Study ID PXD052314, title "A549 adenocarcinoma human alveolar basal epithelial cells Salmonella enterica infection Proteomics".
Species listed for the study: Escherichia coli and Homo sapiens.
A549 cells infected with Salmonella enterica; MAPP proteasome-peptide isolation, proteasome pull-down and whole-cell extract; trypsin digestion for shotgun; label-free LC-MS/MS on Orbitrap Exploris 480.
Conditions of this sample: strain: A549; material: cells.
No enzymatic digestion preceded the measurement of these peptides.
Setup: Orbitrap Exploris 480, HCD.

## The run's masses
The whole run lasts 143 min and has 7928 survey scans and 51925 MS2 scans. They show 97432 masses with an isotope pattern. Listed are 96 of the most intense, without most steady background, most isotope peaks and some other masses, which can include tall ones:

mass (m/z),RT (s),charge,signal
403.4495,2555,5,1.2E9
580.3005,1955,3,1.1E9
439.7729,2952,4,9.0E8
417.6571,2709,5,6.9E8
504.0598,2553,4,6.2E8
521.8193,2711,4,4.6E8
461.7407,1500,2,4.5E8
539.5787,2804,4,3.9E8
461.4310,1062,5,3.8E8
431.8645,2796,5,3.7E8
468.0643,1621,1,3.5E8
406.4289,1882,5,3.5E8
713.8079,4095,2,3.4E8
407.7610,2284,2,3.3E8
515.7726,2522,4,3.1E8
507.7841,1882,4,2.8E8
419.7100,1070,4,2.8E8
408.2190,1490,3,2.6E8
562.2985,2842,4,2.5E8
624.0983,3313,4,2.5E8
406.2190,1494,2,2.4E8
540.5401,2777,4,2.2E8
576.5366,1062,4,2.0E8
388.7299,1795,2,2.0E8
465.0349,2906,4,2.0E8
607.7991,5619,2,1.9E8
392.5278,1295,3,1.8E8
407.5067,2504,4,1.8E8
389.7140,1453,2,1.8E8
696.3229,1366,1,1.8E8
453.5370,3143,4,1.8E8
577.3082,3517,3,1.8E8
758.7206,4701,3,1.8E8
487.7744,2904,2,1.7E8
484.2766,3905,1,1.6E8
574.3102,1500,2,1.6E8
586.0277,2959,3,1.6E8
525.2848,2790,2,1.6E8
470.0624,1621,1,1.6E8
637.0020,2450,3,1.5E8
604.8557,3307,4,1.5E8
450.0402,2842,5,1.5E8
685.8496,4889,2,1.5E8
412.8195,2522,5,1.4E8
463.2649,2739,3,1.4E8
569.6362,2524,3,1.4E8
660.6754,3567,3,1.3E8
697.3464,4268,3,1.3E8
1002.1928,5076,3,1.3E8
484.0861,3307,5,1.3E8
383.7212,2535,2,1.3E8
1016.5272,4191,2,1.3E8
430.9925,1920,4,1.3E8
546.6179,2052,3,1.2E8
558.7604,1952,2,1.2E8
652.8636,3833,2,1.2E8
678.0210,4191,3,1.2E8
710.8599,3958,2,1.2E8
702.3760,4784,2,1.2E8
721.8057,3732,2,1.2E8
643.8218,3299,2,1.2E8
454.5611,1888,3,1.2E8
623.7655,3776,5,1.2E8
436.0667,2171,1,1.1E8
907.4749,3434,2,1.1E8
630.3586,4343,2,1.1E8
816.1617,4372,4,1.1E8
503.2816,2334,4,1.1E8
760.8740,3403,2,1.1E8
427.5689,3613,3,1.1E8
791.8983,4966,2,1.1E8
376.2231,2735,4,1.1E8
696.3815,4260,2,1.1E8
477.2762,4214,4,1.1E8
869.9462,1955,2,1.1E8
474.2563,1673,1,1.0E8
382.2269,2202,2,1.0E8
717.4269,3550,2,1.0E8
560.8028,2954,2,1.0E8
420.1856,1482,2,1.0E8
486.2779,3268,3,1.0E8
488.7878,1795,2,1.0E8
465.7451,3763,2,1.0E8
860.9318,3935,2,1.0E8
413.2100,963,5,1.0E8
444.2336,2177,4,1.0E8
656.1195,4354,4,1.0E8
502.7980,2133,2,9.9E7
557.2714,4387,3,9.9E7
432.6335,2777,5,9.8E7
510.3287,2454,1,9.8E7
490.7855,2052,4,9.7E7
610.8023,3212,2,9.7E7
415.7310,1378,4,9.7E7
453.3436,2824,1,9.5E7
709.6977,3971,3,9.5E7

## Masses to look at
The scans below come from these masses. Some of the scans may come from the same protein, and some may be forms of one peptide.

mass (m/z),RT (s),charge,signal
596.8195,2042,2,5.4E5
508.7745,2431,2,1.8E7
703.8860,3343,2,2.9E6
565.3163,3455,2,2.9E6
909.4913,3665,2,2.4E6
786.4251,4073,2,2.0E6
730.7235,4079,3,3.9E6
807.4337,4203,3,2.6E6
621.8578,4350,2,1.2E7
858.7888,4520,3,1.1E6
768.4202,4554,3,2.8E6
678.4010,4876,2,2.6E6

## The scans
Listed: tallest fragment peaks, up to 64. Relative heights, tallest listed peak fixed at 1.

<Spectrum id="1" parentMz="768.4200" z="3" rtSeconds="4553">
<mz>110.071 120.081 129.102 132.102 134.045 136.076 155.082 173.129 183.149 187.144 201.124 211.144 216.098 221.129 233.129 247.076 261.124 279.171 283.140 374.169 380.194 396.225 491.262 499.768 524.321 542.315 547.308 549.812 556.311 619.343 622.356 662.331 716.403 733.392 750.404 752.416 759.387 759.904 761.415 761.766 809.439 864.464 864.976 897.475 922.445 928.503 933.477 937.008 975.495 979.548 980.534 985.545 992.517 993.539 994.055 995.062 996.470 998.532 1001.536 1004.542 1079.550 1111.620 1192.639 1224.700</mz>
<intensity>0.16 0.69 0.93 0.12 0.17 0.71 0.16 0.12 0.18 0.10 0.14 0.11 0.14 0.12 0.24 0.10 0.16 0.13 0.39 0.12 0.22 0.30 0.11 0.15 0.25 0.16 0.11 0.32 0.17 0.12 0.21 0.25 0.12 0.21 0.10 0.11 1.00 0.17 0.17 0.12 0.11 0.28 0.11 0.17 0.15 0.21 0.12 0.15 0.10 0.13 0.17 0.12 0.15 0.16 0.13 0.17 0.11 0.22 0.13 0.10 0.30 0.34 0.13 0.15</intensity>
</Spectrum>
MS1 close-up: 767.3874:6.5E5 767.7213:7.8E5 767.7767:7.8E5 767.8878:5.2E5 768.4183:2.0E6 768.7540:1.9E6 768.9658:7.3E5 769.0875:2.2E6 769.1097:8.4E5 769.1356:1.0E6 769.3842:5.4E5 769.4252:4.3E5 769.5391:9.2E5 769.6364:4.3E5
Fragment assignments: 120.081: immonium F; 132.102: y1; 155.082: b2; 173.129: int. LS-CO; 201.124: int. LS; 216.098: int. SQ; 279.171: y2; 283.140: b3; 374.169: int. PFE; 396.225: b4; 499.768: b9²⁺; 524.321: b5; 547.308: b10-H2O²⁺; 556.311: b10²⁺; 622.356: y6; 733.392: y7-NH3; 864.464: y8; 975.495: y9-NH3; 992.517: y9; 998.532: b9; 1079.550: y10; 1111.620: b10; 1192.639: y11; 1224.700: b11
Suggested sequence: PGQLKPFETLLSQNQGGKTFI, 99%

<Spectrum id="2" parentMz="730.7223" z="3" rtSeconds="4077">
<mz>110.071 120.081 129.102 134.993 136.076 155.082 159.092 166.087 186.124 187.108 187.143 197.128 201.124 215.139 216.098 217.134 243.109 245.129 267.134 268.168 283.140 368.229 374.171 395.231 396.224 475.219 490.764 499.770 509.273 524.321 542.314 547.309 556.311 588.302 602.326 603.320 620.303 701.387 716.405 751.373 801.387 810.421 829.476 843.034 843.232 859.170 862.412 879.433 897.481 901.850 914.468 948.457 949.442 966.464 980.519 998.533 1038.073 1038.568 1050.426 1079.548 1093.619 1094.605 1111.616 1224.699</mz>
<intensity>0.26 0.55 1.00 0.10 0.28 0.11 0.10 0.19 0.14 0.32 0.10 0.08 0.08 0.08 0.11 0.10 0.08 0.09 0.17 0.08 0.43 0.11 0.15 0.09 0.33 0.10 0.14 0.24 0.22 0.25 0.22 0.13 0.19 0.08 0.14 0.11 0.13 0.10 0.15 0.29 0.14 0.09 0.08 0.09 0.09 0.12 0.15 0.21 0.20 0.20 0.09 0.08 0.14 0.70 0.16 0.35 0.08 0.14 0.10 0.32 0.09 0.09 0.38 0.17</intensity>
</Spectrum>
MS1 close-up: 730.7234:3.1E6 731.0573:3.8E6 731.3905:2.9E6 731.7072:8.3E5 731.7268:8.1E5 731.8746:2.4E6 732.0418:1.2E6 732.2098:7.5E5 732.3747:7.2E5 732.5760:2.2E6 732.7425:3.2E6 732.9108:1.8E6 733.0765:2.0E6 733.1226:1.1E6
Against scan 1, the neutral mass is about 113.09 Da lighter. Shared peaks include that scan's b3, b4, b5, b9, b9²⁺, b10, b10²⁺ and b11. Shifted by that mass: that scan's y6 to 509.273 (y5 here), y8 to 751.373 (y7 here), y9 to 879.433 (y8 here), y10 to 966.464 (y9 here), y11 to 1079.548 (y10 here).
Fragment assignments: 120.081: immonium F; 155.082: b2; 166.087: y1; 186.124: int. GK; 187.143: int. TL-CO; 197.128: int. TL-H2O; 201.124: int. LS; 215.139: int. TL; 216.098: int. SQ; 217.134: int. PF-CO; 243.109: int. QN; 245.129: int. PF; 267.134: y2; 283.140: b3; 368.229: a4; 374.171: int. PFE; 395.231: y3; 396.224: b4; 475.219: y9-NH3²⁺; 490.764: b9-H2O²⁺; 499.770: b9²⁺; 509.273: y5; 524.321: b5; 547.309: b10-H2O²⁺; 556.311: b10²⁺; 588.302: y11-NH3²⁺; 620.303: y6-NH3; 701.387: int. PFETLL; 751.373: y7; 862.412: y8-NH3; 879.433: y8; 897.481: b8; 948.457: y9-H2O; 949.442: y9-NH3; 966.464: y9; 980.519: b9-H2O; 998.533: b9; 1079.548: y10; 1111.616: b10; 1224.699: b11
Suggested sequence: PGQLKPFETLLSQNQGGKTF, 99%

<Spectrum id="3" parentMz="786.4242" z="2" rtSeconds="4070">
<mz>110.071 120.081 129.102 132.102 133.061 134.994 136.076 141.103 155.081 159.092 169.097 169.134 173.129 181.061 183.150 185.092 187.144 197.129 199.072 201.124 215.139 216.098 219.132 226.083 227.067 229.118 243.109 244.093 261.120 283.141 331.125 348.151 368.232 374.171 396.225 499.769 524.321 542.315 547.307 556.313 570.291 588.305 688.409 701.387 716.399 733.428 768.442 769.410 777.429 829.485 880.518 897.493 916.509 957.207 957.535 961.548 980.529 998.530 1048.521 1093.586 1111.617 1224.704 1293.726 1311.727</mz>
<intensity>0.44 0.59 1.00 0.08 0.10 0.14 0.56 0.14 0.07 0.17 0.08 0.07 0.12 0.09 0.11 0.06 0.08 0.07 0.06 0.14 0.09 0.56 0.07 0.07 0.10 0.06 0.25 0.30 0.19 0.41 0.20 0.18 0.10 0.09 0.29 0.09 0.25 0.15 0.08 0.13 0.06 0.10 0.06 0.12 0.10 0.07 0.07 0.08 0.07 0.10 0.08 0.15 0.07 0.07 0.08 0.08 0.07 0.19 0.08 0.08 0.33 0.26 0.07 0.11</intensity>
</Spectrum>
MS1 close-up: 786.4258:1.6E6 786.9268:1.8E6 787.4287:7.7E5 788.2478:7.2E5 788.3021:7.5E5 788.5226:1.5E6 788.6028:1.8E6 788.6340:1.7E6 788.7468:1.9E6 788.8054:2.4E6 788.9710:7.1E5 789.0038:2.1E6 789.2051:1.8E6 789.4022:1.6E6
Against scan 2, the neutral mass is about 618.31 Da lighter. Shared peaks include that scan's b4, b5, b8, b9, b9²⁺, b10, b10²⁺ and b11. Shifted by that mass: scan 2's y7 to 133.061 (y1 here), y8 to 261.120 (y2 here), y9 to 348.151 (y3 here).
Fragment assignments: 120.081: immonium F; 133.061: y1; 155.081: b2; 173.129: int. LS-CO; 187.144: int. TL-CO; 197.129: int. TL-H2O; 201.124: int. LS; 215.139: int. TL; 216.098: int. SQ; 243.109: y2-H2O; 244.093: y2-NH3; 261.120: y2; 283.141: b3; 331.125: y3-NH3; 348.151: y3; 368.232: a4; 374.171: int. PFE; 396.225: b4; 499.769: b9²⁺; 524.321: b5; 547.307: b10-H2O²⁺; 556.313: b10²⁺; 588.305: int. PFETL; 701.387: int. PFETLL; 768.442: b7; 777.429: precursor-H2O²⁺; 897.493: b8; 980.529: b9-H2O; 998.530: b9; 1111.617: b10; 1224.704: b11; 1293.726: b12-H2O; 1311.727: b12
Suggested sequence: PGQLKPFETLLSQN, 99%

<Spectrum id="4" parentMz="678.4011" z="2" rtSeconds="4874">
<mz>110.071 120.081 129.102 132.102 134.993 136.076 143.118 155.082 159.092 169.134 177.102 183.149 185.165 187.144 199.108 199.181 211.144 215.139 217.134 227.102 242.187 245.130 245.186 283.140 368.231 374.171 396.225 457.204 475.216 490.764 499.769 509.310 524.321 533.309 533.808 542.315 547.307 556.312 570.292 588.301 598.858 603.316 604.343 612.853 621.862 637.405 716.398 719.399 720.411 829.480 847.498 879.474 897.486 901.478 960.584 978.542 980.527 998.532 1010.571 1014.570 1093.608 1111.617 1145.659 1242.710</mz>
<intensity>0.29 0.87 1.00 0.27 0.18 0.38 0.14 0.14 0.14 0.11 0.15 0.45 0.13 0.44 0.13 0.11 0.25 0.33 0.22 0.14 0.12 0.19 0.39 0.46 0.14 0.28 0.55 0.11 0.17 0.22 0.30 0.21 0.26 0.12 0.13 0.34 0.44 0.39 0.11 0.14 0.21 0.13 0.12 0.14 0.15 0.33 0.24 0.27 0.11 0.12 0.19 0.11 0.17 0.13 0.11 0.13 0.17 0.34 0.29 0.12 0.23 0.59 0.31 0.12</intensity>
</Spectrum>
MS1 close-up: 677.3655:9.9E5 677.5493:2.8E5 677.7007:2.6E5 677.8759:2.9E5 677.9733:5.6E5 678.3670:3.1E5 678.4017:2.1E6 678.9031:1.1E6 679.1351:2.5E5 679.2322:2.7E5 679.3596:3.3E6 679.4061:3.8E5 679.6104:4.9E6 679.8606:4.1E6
Fragment assignments: 120.081: immonium F; 132.102: y1; 155.082: int. PG; 183.149: a2; 187.144: int. TL-CO; 211.144: b2; 215.139: int. TL; 217.134: int. PF-CO; 242.187: int. LK; 245.130: int. PF; 245.186: y2; 283.140: int. PGQ; 368.231: a4; 374.171: int. PFE; 396.225: b4; 475.216: int. PFET; 509.310: b5; 524.321: int. PGQLK; 547.307: b10-H2O²⁺; 556.312: b10²⁺; 588.301: int. PFETL; 612.853: b11²⁺; 621.862: y11²⁺; 637.405: b6; 719.399: y6; 829.480: y7-H2O; 847.498: y7; 960.584: y8; 1010.571: b9; 1093.608: b10-H2O; 1111.617: b10; 1145.659: y10; 1242.710: y11
Suggested sequence: LPGQLKPFETLL, 99%

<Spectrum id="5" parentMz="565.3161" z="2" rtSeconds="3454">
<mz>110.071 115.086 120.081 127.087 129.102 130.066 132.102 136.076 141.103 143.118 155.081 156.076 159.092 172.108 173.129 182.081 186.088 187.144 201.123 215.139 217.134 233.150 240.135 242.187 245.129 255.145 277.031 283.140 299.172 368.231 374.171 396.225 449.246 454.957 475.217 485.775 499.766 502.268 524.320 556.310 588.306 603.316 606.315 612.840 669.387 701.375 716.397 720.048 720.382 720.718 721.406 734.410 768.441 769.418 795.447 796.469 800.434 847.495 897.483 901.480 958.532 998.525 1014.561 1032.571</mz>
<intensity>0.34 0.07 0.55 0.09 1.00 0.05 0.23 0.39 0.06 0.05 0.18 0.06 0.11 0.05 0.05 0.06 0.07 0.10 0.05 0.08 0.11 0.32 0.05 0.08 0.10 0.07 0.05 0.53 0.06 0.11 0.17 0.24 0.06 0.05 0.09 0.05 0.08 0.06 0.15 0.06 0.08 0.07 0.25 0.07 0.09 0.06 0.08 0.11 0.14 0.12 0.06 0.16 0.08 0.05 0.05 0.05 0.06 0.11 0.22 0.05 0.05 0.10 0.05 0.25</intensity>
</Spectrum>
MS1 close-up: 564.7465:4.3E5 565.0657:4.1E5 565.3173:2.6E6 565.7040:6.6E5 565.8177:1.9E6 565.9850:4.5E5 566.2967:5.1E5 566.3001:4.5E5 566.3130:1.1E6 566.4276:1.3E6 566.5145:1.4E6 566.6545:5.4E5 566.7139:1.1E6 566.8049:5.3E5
Relative to scan 4, this peptide measures about 226.17 Da lighter. Recurring here: that scan's y1. Moved by the same mass, divided by the ion's charge: that scan's b5 to 283.140 (b3 here), b11²⁺ to 499.766 (b9²⁺ here), y8 to 734.410 (y6 here).
Fragment assignments: 120.081: immonium F; 127.087: a2; 132.102: y1; 155.081: b2; 186.088: int. GQ; 215.139: y2-H2O; 217.134: int. PF-CO; 233.150: y2; 242.187: int. LK; 245.129: int. PF; 255.145: a3; 283.140: b3; 299.172: int. GQL; 368.231: a4; 374.171: int. PFE; 396.225: b4; 449.246: b8²⁺; 475.217: int. PFET; 499.766: b9²⁺; 502.268: int. KPFE; 524.320: b5; 556.310: precursor-H2O²⁺; 588.306: y5-H2O; 606.315: y5; 716.397: y6-H2O; 734.410: y6; 768.441: b7; 847.495: y7; 897.483: b8; 958.532: y8-NH3; 998.525: b9; 1014.561: y9-H2O; 1032.571: y9
Suggested sequence: PGQLKPFETL, 99%

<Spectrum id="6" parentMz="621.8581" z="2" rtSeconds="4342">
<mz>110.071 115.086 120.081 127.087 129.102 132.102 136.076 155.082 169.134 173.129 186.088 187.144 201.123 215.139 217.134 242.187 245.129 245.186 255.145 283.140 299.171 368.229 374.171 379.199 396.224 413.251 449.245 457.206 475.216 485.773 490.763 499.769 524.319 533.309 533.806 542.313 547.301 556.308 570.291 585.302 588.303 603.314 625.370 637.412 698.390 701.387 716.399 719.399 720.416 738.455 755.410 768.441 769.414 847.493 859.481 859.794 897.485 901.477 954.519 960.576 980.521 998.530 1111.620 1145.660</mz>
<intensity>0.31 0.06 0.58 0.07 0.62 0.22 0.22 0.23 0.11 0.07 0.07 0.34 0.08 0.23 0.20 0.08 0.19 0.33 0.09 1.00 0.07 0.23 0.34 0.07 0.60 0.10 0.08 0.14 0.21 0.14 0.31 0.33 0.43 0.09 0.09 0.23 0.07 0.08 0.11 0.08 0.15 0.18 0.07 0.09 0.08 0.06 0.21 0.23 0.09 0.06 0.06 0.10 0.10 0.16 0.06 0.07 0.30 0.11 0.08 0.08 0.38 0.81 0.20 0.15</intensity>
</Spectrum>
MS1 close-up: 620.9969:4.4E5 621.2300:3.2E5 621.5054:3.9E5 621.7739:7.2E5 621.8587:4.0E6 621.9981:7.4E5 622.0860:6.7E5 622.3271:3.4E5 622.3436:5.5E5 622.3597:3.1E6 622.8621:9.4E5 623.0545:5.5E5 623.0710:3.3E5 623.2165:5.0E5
Relative to scan 5, this peptide measures about 113.08 Da heavier. The peaks in common include that scan's b4, b5, b7, b8, b8²⁺, b9, b9²⁺ and y1. Moved by the same mass: scan 5's y5 to 719.399 (y6 here), y6 to 847.493 (y7 here), y7 to 960.576 (y8 here), y9 to 1145.660 (y10 here).
Fragment assignments: 120.081: immonium F; 127.087: a2; 132.102: y1; 155.082: b2; 186.088: int. GQ; 187.144: int. TL-CO; 215.139: int. TL; 217.134: int. PF-CO; 242.187: int. LK; 245.129: int. PF; 245.186: y2; 255.145: a3; 283.140: b3; 299.171: int. GQL; 368.229: a4; 374.171: int. PFE; 379.199: b4-NH3; 396.224: b4; 449.245: b8²⁺; 475.216: int. PFET; 490.763: b9-H2O²⁺; 499.769: b9²⁺; 524.319: b5; 547.301: b10-H2O²⁺; 556.308: b10²⁺; 588.303: int. PFETL; 701.387: y6-H2O; 719.399: y6; 768.441: b7; 847.493: y7; 897.485: b8; 960.576: y8; 980.521: b9-H2O; 998.530: b9; 1111.620: b10; 1145.660: y10
Suggested sequence: PGQLKPFETLL, 99%

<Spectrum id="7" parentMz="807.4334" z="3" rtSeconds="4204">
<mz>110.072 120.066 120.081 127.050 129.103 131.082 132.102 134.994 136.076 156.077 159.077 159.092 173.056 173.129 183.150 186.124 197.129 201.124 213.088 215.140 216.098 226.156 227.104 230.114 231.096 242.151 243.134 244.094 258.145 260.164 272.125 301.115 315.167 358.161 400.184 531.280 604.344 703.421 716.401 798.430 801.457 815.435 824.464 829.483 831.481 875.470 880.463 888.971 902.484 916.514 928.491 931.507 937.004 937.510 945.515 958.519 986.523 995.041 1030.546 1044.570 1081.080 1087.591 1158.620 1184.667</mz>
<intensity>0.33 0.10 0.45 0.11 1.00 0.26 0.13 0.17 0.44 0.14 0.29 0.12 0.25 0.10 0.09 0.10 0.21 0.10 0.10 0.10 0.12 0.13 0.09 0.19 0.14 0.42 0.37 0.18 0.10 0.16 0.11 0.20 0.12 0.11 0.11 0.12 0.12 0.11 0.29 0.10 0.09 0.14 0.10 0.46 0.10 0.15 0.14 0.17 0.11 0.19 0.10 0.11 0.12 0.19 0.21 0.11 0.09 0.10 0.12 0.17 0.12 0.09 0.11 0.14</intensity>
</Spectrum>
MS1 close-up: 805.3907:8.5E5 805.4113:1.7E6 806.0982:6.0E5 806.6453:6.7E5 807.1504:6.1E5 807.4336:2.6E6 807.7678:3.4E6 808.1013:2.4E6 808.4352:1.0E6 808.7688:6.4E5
Fragment assignments: 120.081: immonium F; 132.102: y1; 226.156: b2; 242.151: y2-H2O; 243.134: y2-NH3; 260.164: y2; 272.125: int. VGD; 301.115: int. GDQ; 358.161: y3-NH3; 400.184: int. VGDQ; 531.280: y5; 716.401: b6; 815.435: b15²⁺; 829.483: b7; 880.463: b16-NH3²⁺; 888.971: b16²⁺; 916.514: b8; 937.004: b17-NH3²⁺; 937.510: b17-NH3²⁺ M+1; 945.515: b17²⁺; 986.523: b18-NH3²⁺; 995.041: b18²⁺; 1044.570: b9; 1081.080: b20²⁺; 1158.620: b10
Suggested sequence: KPFETLLSQNQGGKTFIVGDQI, 99%

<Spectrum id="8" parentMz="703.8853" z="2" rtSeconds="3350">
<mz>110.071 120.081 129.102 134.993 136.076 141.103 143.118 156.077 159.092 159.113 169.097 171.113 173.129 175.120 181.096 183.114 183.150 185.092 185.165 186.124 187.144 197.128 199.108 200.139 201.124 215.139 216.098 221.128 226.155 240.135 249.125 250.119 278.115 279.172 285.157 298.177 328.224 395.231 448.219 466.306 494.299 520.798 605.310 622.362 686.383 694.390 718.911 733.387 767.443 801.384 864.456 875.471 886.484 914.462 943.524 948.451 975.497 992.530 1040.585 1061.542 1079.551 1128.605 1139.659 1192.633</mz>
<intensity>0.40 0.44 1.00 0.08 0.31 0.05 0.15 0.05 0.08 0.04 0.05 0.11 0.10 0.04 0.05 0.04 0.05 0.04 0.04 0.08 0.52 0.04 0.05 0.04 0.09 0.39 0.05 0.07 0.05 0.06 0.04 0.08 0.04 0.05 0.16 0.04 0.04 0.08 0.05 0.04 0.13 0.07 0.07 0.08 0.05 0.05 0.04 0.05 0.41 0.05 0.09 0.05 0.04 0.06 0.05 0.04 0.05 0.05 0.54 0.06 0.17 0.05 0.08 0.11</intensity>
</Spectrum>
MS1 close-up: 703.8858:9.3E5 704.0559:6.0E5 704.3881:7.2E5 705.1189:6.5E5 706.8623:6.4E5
Against scan 1, this peptide measures about 896.48 Da lighter. Shared peaks include that scan's y2, y6, y8, y9, y10 and y11. Shifted by that mass: scan 1's b10 to 215.139 (b2 here), b11 to 328.224 (b3 here).
Fragment assignments: 120.081: immonium F; 187.144: a2; 197.128: b2-H2O; 215.139: b2; 279.172: y2; 328.224: b3; 622.362: y6; 733.387: y7-NH3; 864.456: y8; 975.497: y9-NH3; 992.530: y9; 1061.542: y10-H2O; 1079.551: y10; 1128.605: b11; 1192.633: y11
Suggested sequence: TLLSQNQGGKTFI, 99%
Probably co-isolated: GINYQPPTVVPGGDLAKVQR, 3+, precursor 703.72. Ions: 171.113: b2; 175.120: y1; 285.157: b3; 448.219: b4; 1040.585: y10; 1139.659: y11

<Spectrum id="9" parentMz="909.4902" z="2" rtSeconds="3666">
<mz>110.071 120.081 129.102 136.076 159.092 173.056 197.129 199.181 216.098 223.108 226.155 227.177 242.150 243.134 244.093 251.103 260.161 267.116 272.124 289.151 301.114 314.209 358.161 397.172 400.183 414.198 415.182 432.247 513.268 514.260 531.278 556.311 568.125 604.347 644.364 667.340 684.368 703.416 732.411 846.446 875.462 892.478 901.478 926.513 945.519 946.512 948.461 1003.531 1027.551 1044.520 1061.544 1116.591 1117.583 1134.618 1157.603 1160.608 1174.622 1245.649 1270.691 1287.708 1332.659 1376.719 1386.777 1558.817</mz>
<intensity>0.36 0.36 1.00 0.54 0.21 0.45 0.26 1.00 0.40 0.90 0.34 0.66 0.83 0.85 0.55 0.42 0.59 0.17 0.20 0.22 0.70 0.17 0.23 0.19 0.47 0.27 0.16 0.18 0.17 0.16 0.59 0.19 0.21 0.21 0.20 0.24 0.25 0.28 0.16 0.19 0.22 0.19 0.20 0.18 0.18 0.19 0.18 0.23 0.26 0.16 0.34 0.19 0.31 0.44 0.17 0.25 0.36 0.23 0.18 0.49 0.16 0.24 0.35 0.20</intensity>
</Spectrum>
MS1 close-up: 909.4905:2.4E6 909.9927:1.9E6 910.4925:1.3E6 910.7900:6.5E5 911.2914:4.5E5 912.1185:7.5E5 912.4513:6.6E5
Against scan 7, this peptide measures about 602.31 Da lighter. Shared peaks include scan 7's y2 and y5. Moved by the same mass: that scan's b7 to 227.177 (b2 here), b8 to 314.209 (b3 here), b10 to 556.311 (b5 here).
Fragment assignments: 120.081: immonium F; 173.056: int. GD; 199.181: a2; 216.098: int. SQ; 227.177: b2; 242.150: y2-H2O; 243.134: y2-NH3; 244.093: int. DQ; 260.161: y2; 272.124: int. VGD; 301.114: int. GDQ; 314.209: b3; 358.161: y3-NH3; 400.183: int. VGDQ; 414.198: y4-H2O; 415.182: y4-NH3; 513.268: y5-H2O; 531.278: y5; 556.311: b5; 644.364: y6; 667.340: b6-NH3; 684.368: b6; 875.462: y8-NH3; 892.478: y8; 926.513: b9; 1027.551: b10; 1117.583: y11-NH3; 1134.618: y11; 1157.603: b11-NH3; 1174.622: b11; 1245.649: y12-NH3; 1270.691: b12-NH3; 1287.708: b12; 1376.719: y13; 1386.777: b13; 1558.817: b15
Suggested sequence: LLSQNQGGKTFIVGDQI, 99%

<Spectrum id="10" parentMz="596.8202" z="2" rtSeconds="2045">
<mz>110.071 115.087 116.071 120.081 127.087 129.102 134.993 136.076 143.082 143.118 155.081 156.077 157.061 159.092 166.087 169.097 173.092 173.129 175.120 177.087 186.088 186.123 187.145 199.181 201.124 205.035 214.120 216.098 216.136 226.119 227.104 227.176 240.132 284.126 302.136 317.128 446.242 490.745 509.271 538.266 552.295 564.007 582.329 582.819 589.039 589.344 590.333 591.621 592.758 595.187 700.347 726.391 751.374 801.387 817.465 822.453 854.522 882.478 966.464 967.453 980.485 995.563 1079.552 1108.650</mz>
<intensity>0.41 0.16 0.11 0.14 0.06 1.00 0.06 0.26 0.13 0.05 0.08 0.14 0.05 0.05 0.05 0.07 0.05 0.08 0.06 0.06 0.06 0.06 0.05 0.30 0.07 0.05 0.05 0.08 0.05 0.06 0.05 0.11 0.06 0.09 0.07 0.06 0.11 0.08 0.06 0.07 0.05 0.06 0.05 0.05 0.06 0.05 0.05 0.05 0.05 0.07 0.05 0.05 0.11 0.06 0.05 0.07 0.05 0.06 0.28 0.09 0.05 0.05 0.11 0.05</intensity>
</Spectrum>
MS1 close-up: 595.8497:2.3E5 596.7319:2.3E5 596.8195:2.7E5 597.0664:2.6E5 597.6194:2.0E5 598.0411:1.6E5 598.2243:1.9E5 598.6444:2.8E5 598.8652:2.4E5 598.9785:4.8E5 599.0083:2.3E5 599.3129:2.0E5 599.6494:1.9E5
Relative to scan 9, this peptide measures about 625.34 Da lighter. Shared peaks include scan 9's b2. Moved by the same mass: that scan's y11 to 509.271 (y5 here), y13 to 751.374 (y7 here).
Fragment assignments: 120.081: immonium F; 166.087: y1; 199.181: a2; 227.176: b2; 509.271: y5; 751.374: y7; 966.464: y9; 1079.552: y10
Suggested sequence: LLSQNQGGKTF, 99%

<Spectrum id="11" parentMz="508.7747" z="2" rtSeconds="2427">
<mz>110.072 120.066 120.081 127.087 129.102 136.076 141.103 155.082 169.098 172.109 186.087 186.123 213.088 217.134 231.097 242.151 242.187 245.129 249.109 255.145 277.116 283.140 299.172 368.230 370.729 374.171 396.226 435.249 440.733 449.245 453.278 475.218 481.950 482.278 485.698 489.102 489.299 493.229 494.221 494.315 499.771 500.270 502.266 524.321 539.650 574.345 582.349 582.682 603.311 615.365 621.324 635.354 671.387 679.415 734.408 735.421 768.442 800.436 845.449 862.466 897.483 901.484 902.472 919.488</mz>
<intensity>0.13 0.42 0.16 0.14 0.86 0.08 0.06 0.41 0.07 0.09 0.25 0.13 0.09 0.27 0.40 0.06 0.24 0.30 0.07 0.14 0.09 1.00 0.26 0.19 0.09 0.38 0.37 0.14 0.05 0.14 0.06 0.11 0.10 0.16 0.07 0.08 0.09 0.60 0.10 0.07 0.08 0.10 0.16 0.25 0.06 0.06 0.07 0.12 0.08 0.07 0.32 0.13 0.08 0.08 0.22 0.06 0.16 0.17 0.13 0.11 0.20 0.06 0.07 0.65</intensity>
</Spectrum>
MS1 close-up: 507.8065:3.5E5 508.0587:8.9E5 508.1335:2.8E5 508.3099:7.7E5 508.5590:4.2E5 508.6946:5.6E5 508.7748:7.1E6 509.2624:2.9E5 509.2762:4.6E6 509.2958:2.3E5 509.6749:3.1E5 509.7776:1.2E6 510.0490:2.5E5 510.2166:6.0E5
Relative to scan 5, the neutral mass is about 113.08 Da lighter. The peaks in common include scan 5's b2, b3, b4, b5, b7, b8 and b8²⁺. Moved by the same mass: scan 5's y2 to 120.066 (y1 here), y5 to 493.229 (y4 here), y6 to 621.324 (y5 here), y7 to 734.408 (y6 here), y9 to 919.488 (y8 here).
Fragment assignments: 120.066: y1; 120.081: immonium F; 127.087: a2; 155.082: b2; 186.087: int. GQ; 217.134: int. PF-CO; 231.097: y2-H2O; 242.151: int. QL; 242.187: int. LK; 245.129: int. PF; 249.109: y2; 255.145: a3; 277.116: int. FE; 283.140: b3; 299.172: int. GQL; 368.230: a4; 374.171: int. PFE; 396.226: b4; 440.733: b8-NH3²⁺; 449.245: b8²⁺; 475.218: y4-H2O; 493.229: y4; 499.771: precursor-H2O²⁺; 500.270: precursor-H2O²⁺ M+1; 502.266: int. KPFE; 524.321: b5; 603.311: y5-H2O; 621.324: y5; 734.408: y6; 768.442: b7; 862.466: y7; 897.483: b8; 901.484: y8-H2O; 919.488: y8
Suggested sequence: PGQLKPFET, 99%

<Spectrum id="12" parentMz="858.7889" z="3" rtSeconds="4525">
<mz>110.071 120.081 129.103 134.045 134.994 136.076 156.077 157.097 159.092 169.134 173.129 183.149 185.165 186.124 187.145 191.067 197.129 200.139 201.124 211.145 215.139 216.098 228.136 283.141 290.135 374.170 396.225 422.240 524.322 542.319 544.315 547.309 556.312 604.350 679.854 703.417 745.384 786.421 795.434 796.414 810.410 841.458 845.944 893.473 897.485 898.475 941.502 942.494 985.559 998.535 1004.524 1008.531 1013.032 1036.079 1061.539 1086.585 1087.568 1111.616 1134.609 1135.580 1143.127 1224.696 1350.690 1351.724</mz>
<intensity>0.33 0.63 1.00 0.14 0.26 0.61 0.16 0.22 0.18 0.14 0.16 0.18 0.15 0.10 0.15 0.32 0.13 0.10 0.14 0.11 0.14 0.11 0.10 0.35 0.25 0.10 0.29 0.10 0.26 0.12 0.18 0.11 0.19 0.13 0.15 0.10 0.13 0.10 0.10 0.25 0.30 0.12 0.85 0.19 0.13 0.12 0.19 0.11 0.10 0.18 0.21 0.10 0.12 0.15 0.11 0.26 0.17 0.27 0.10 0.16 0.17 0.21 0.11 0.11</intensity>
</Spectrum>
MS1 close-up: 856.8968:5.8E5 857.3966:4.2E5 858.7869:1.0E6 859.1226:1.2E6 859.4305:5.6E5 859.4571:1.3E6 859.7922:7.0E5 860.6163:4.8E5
Against scan 1, this peptide measures about 271.11 Da heavier. The peaks in common include that scan's b3, b4, b5, b9, b10, b10²⁺ and b11. Moved by the same mass: that scan's y6 to 893.473 (y9 here), y8 to 1135.580 (y11 here).
Fragment assignments: 120.081: immonium F; 134.045: y1; 191.067: y2; 283.141: b3; 290.135: y3; 374.170: int. PFE; 396.225: b4; 524.322: b5; 547.309: b10-H2O²⁺; 556.312: b10²⁺; 604.350: b6-NH3; 841.458: b15²⁺; 893.473: y9; 897.485: b8; 898.475: b17²⁺; 998.535: b9; 1013.032: b19²⁺; 1086.585: b20²⁺; 1111.616: b10; 1134.609: b21-NH3²⁺; 1135.580: y11; 1143.127: b21²⁺; 1224.696: b11
Suggested sequence: PGQLKPFETLLSQNQGGKTFIVGD, 99%

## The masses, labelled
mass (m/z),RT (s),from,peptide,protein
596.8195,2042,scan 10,LLSQNQGGKTF,GSTP1
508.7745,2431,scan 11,PGQLKPFET,GSTP1
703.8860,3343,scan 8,TLLSQNQGGKTFI,GSTP1
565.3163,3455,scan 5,PGQLKPFETL,GSTP1
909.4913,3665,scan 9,LLSQNQGGKTFIVGDQI,GSTP1
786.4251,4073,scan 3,PGQLKPFETLLSQN,GSTP1
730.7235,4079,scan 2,PGQLKPFETLLSQNQGGKTF,GSTP1
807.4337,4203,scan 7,KPFETLLSQNQGGKTFIVGDQI,GSTP1
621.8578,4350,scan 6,PGQLKPFETLL,GSTP1
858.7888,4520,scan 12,PGQLKPFETLLSQNQGGKTFIVGD,GSTP1
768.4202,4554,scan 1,PGQLKPFETLLSQNQGGKTFI,GSTP1
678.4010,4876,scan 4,LPGQLKPFETLL,GSTP1

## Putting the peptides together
- Scans 1, 2, 3, 4, 5, 6, 7, 8, 9, 10, 11 and 12: 12 peptides of Glutathione S-transferase P (GSTP1, P09211). These scans cover residues 123-149 of its 210 residues.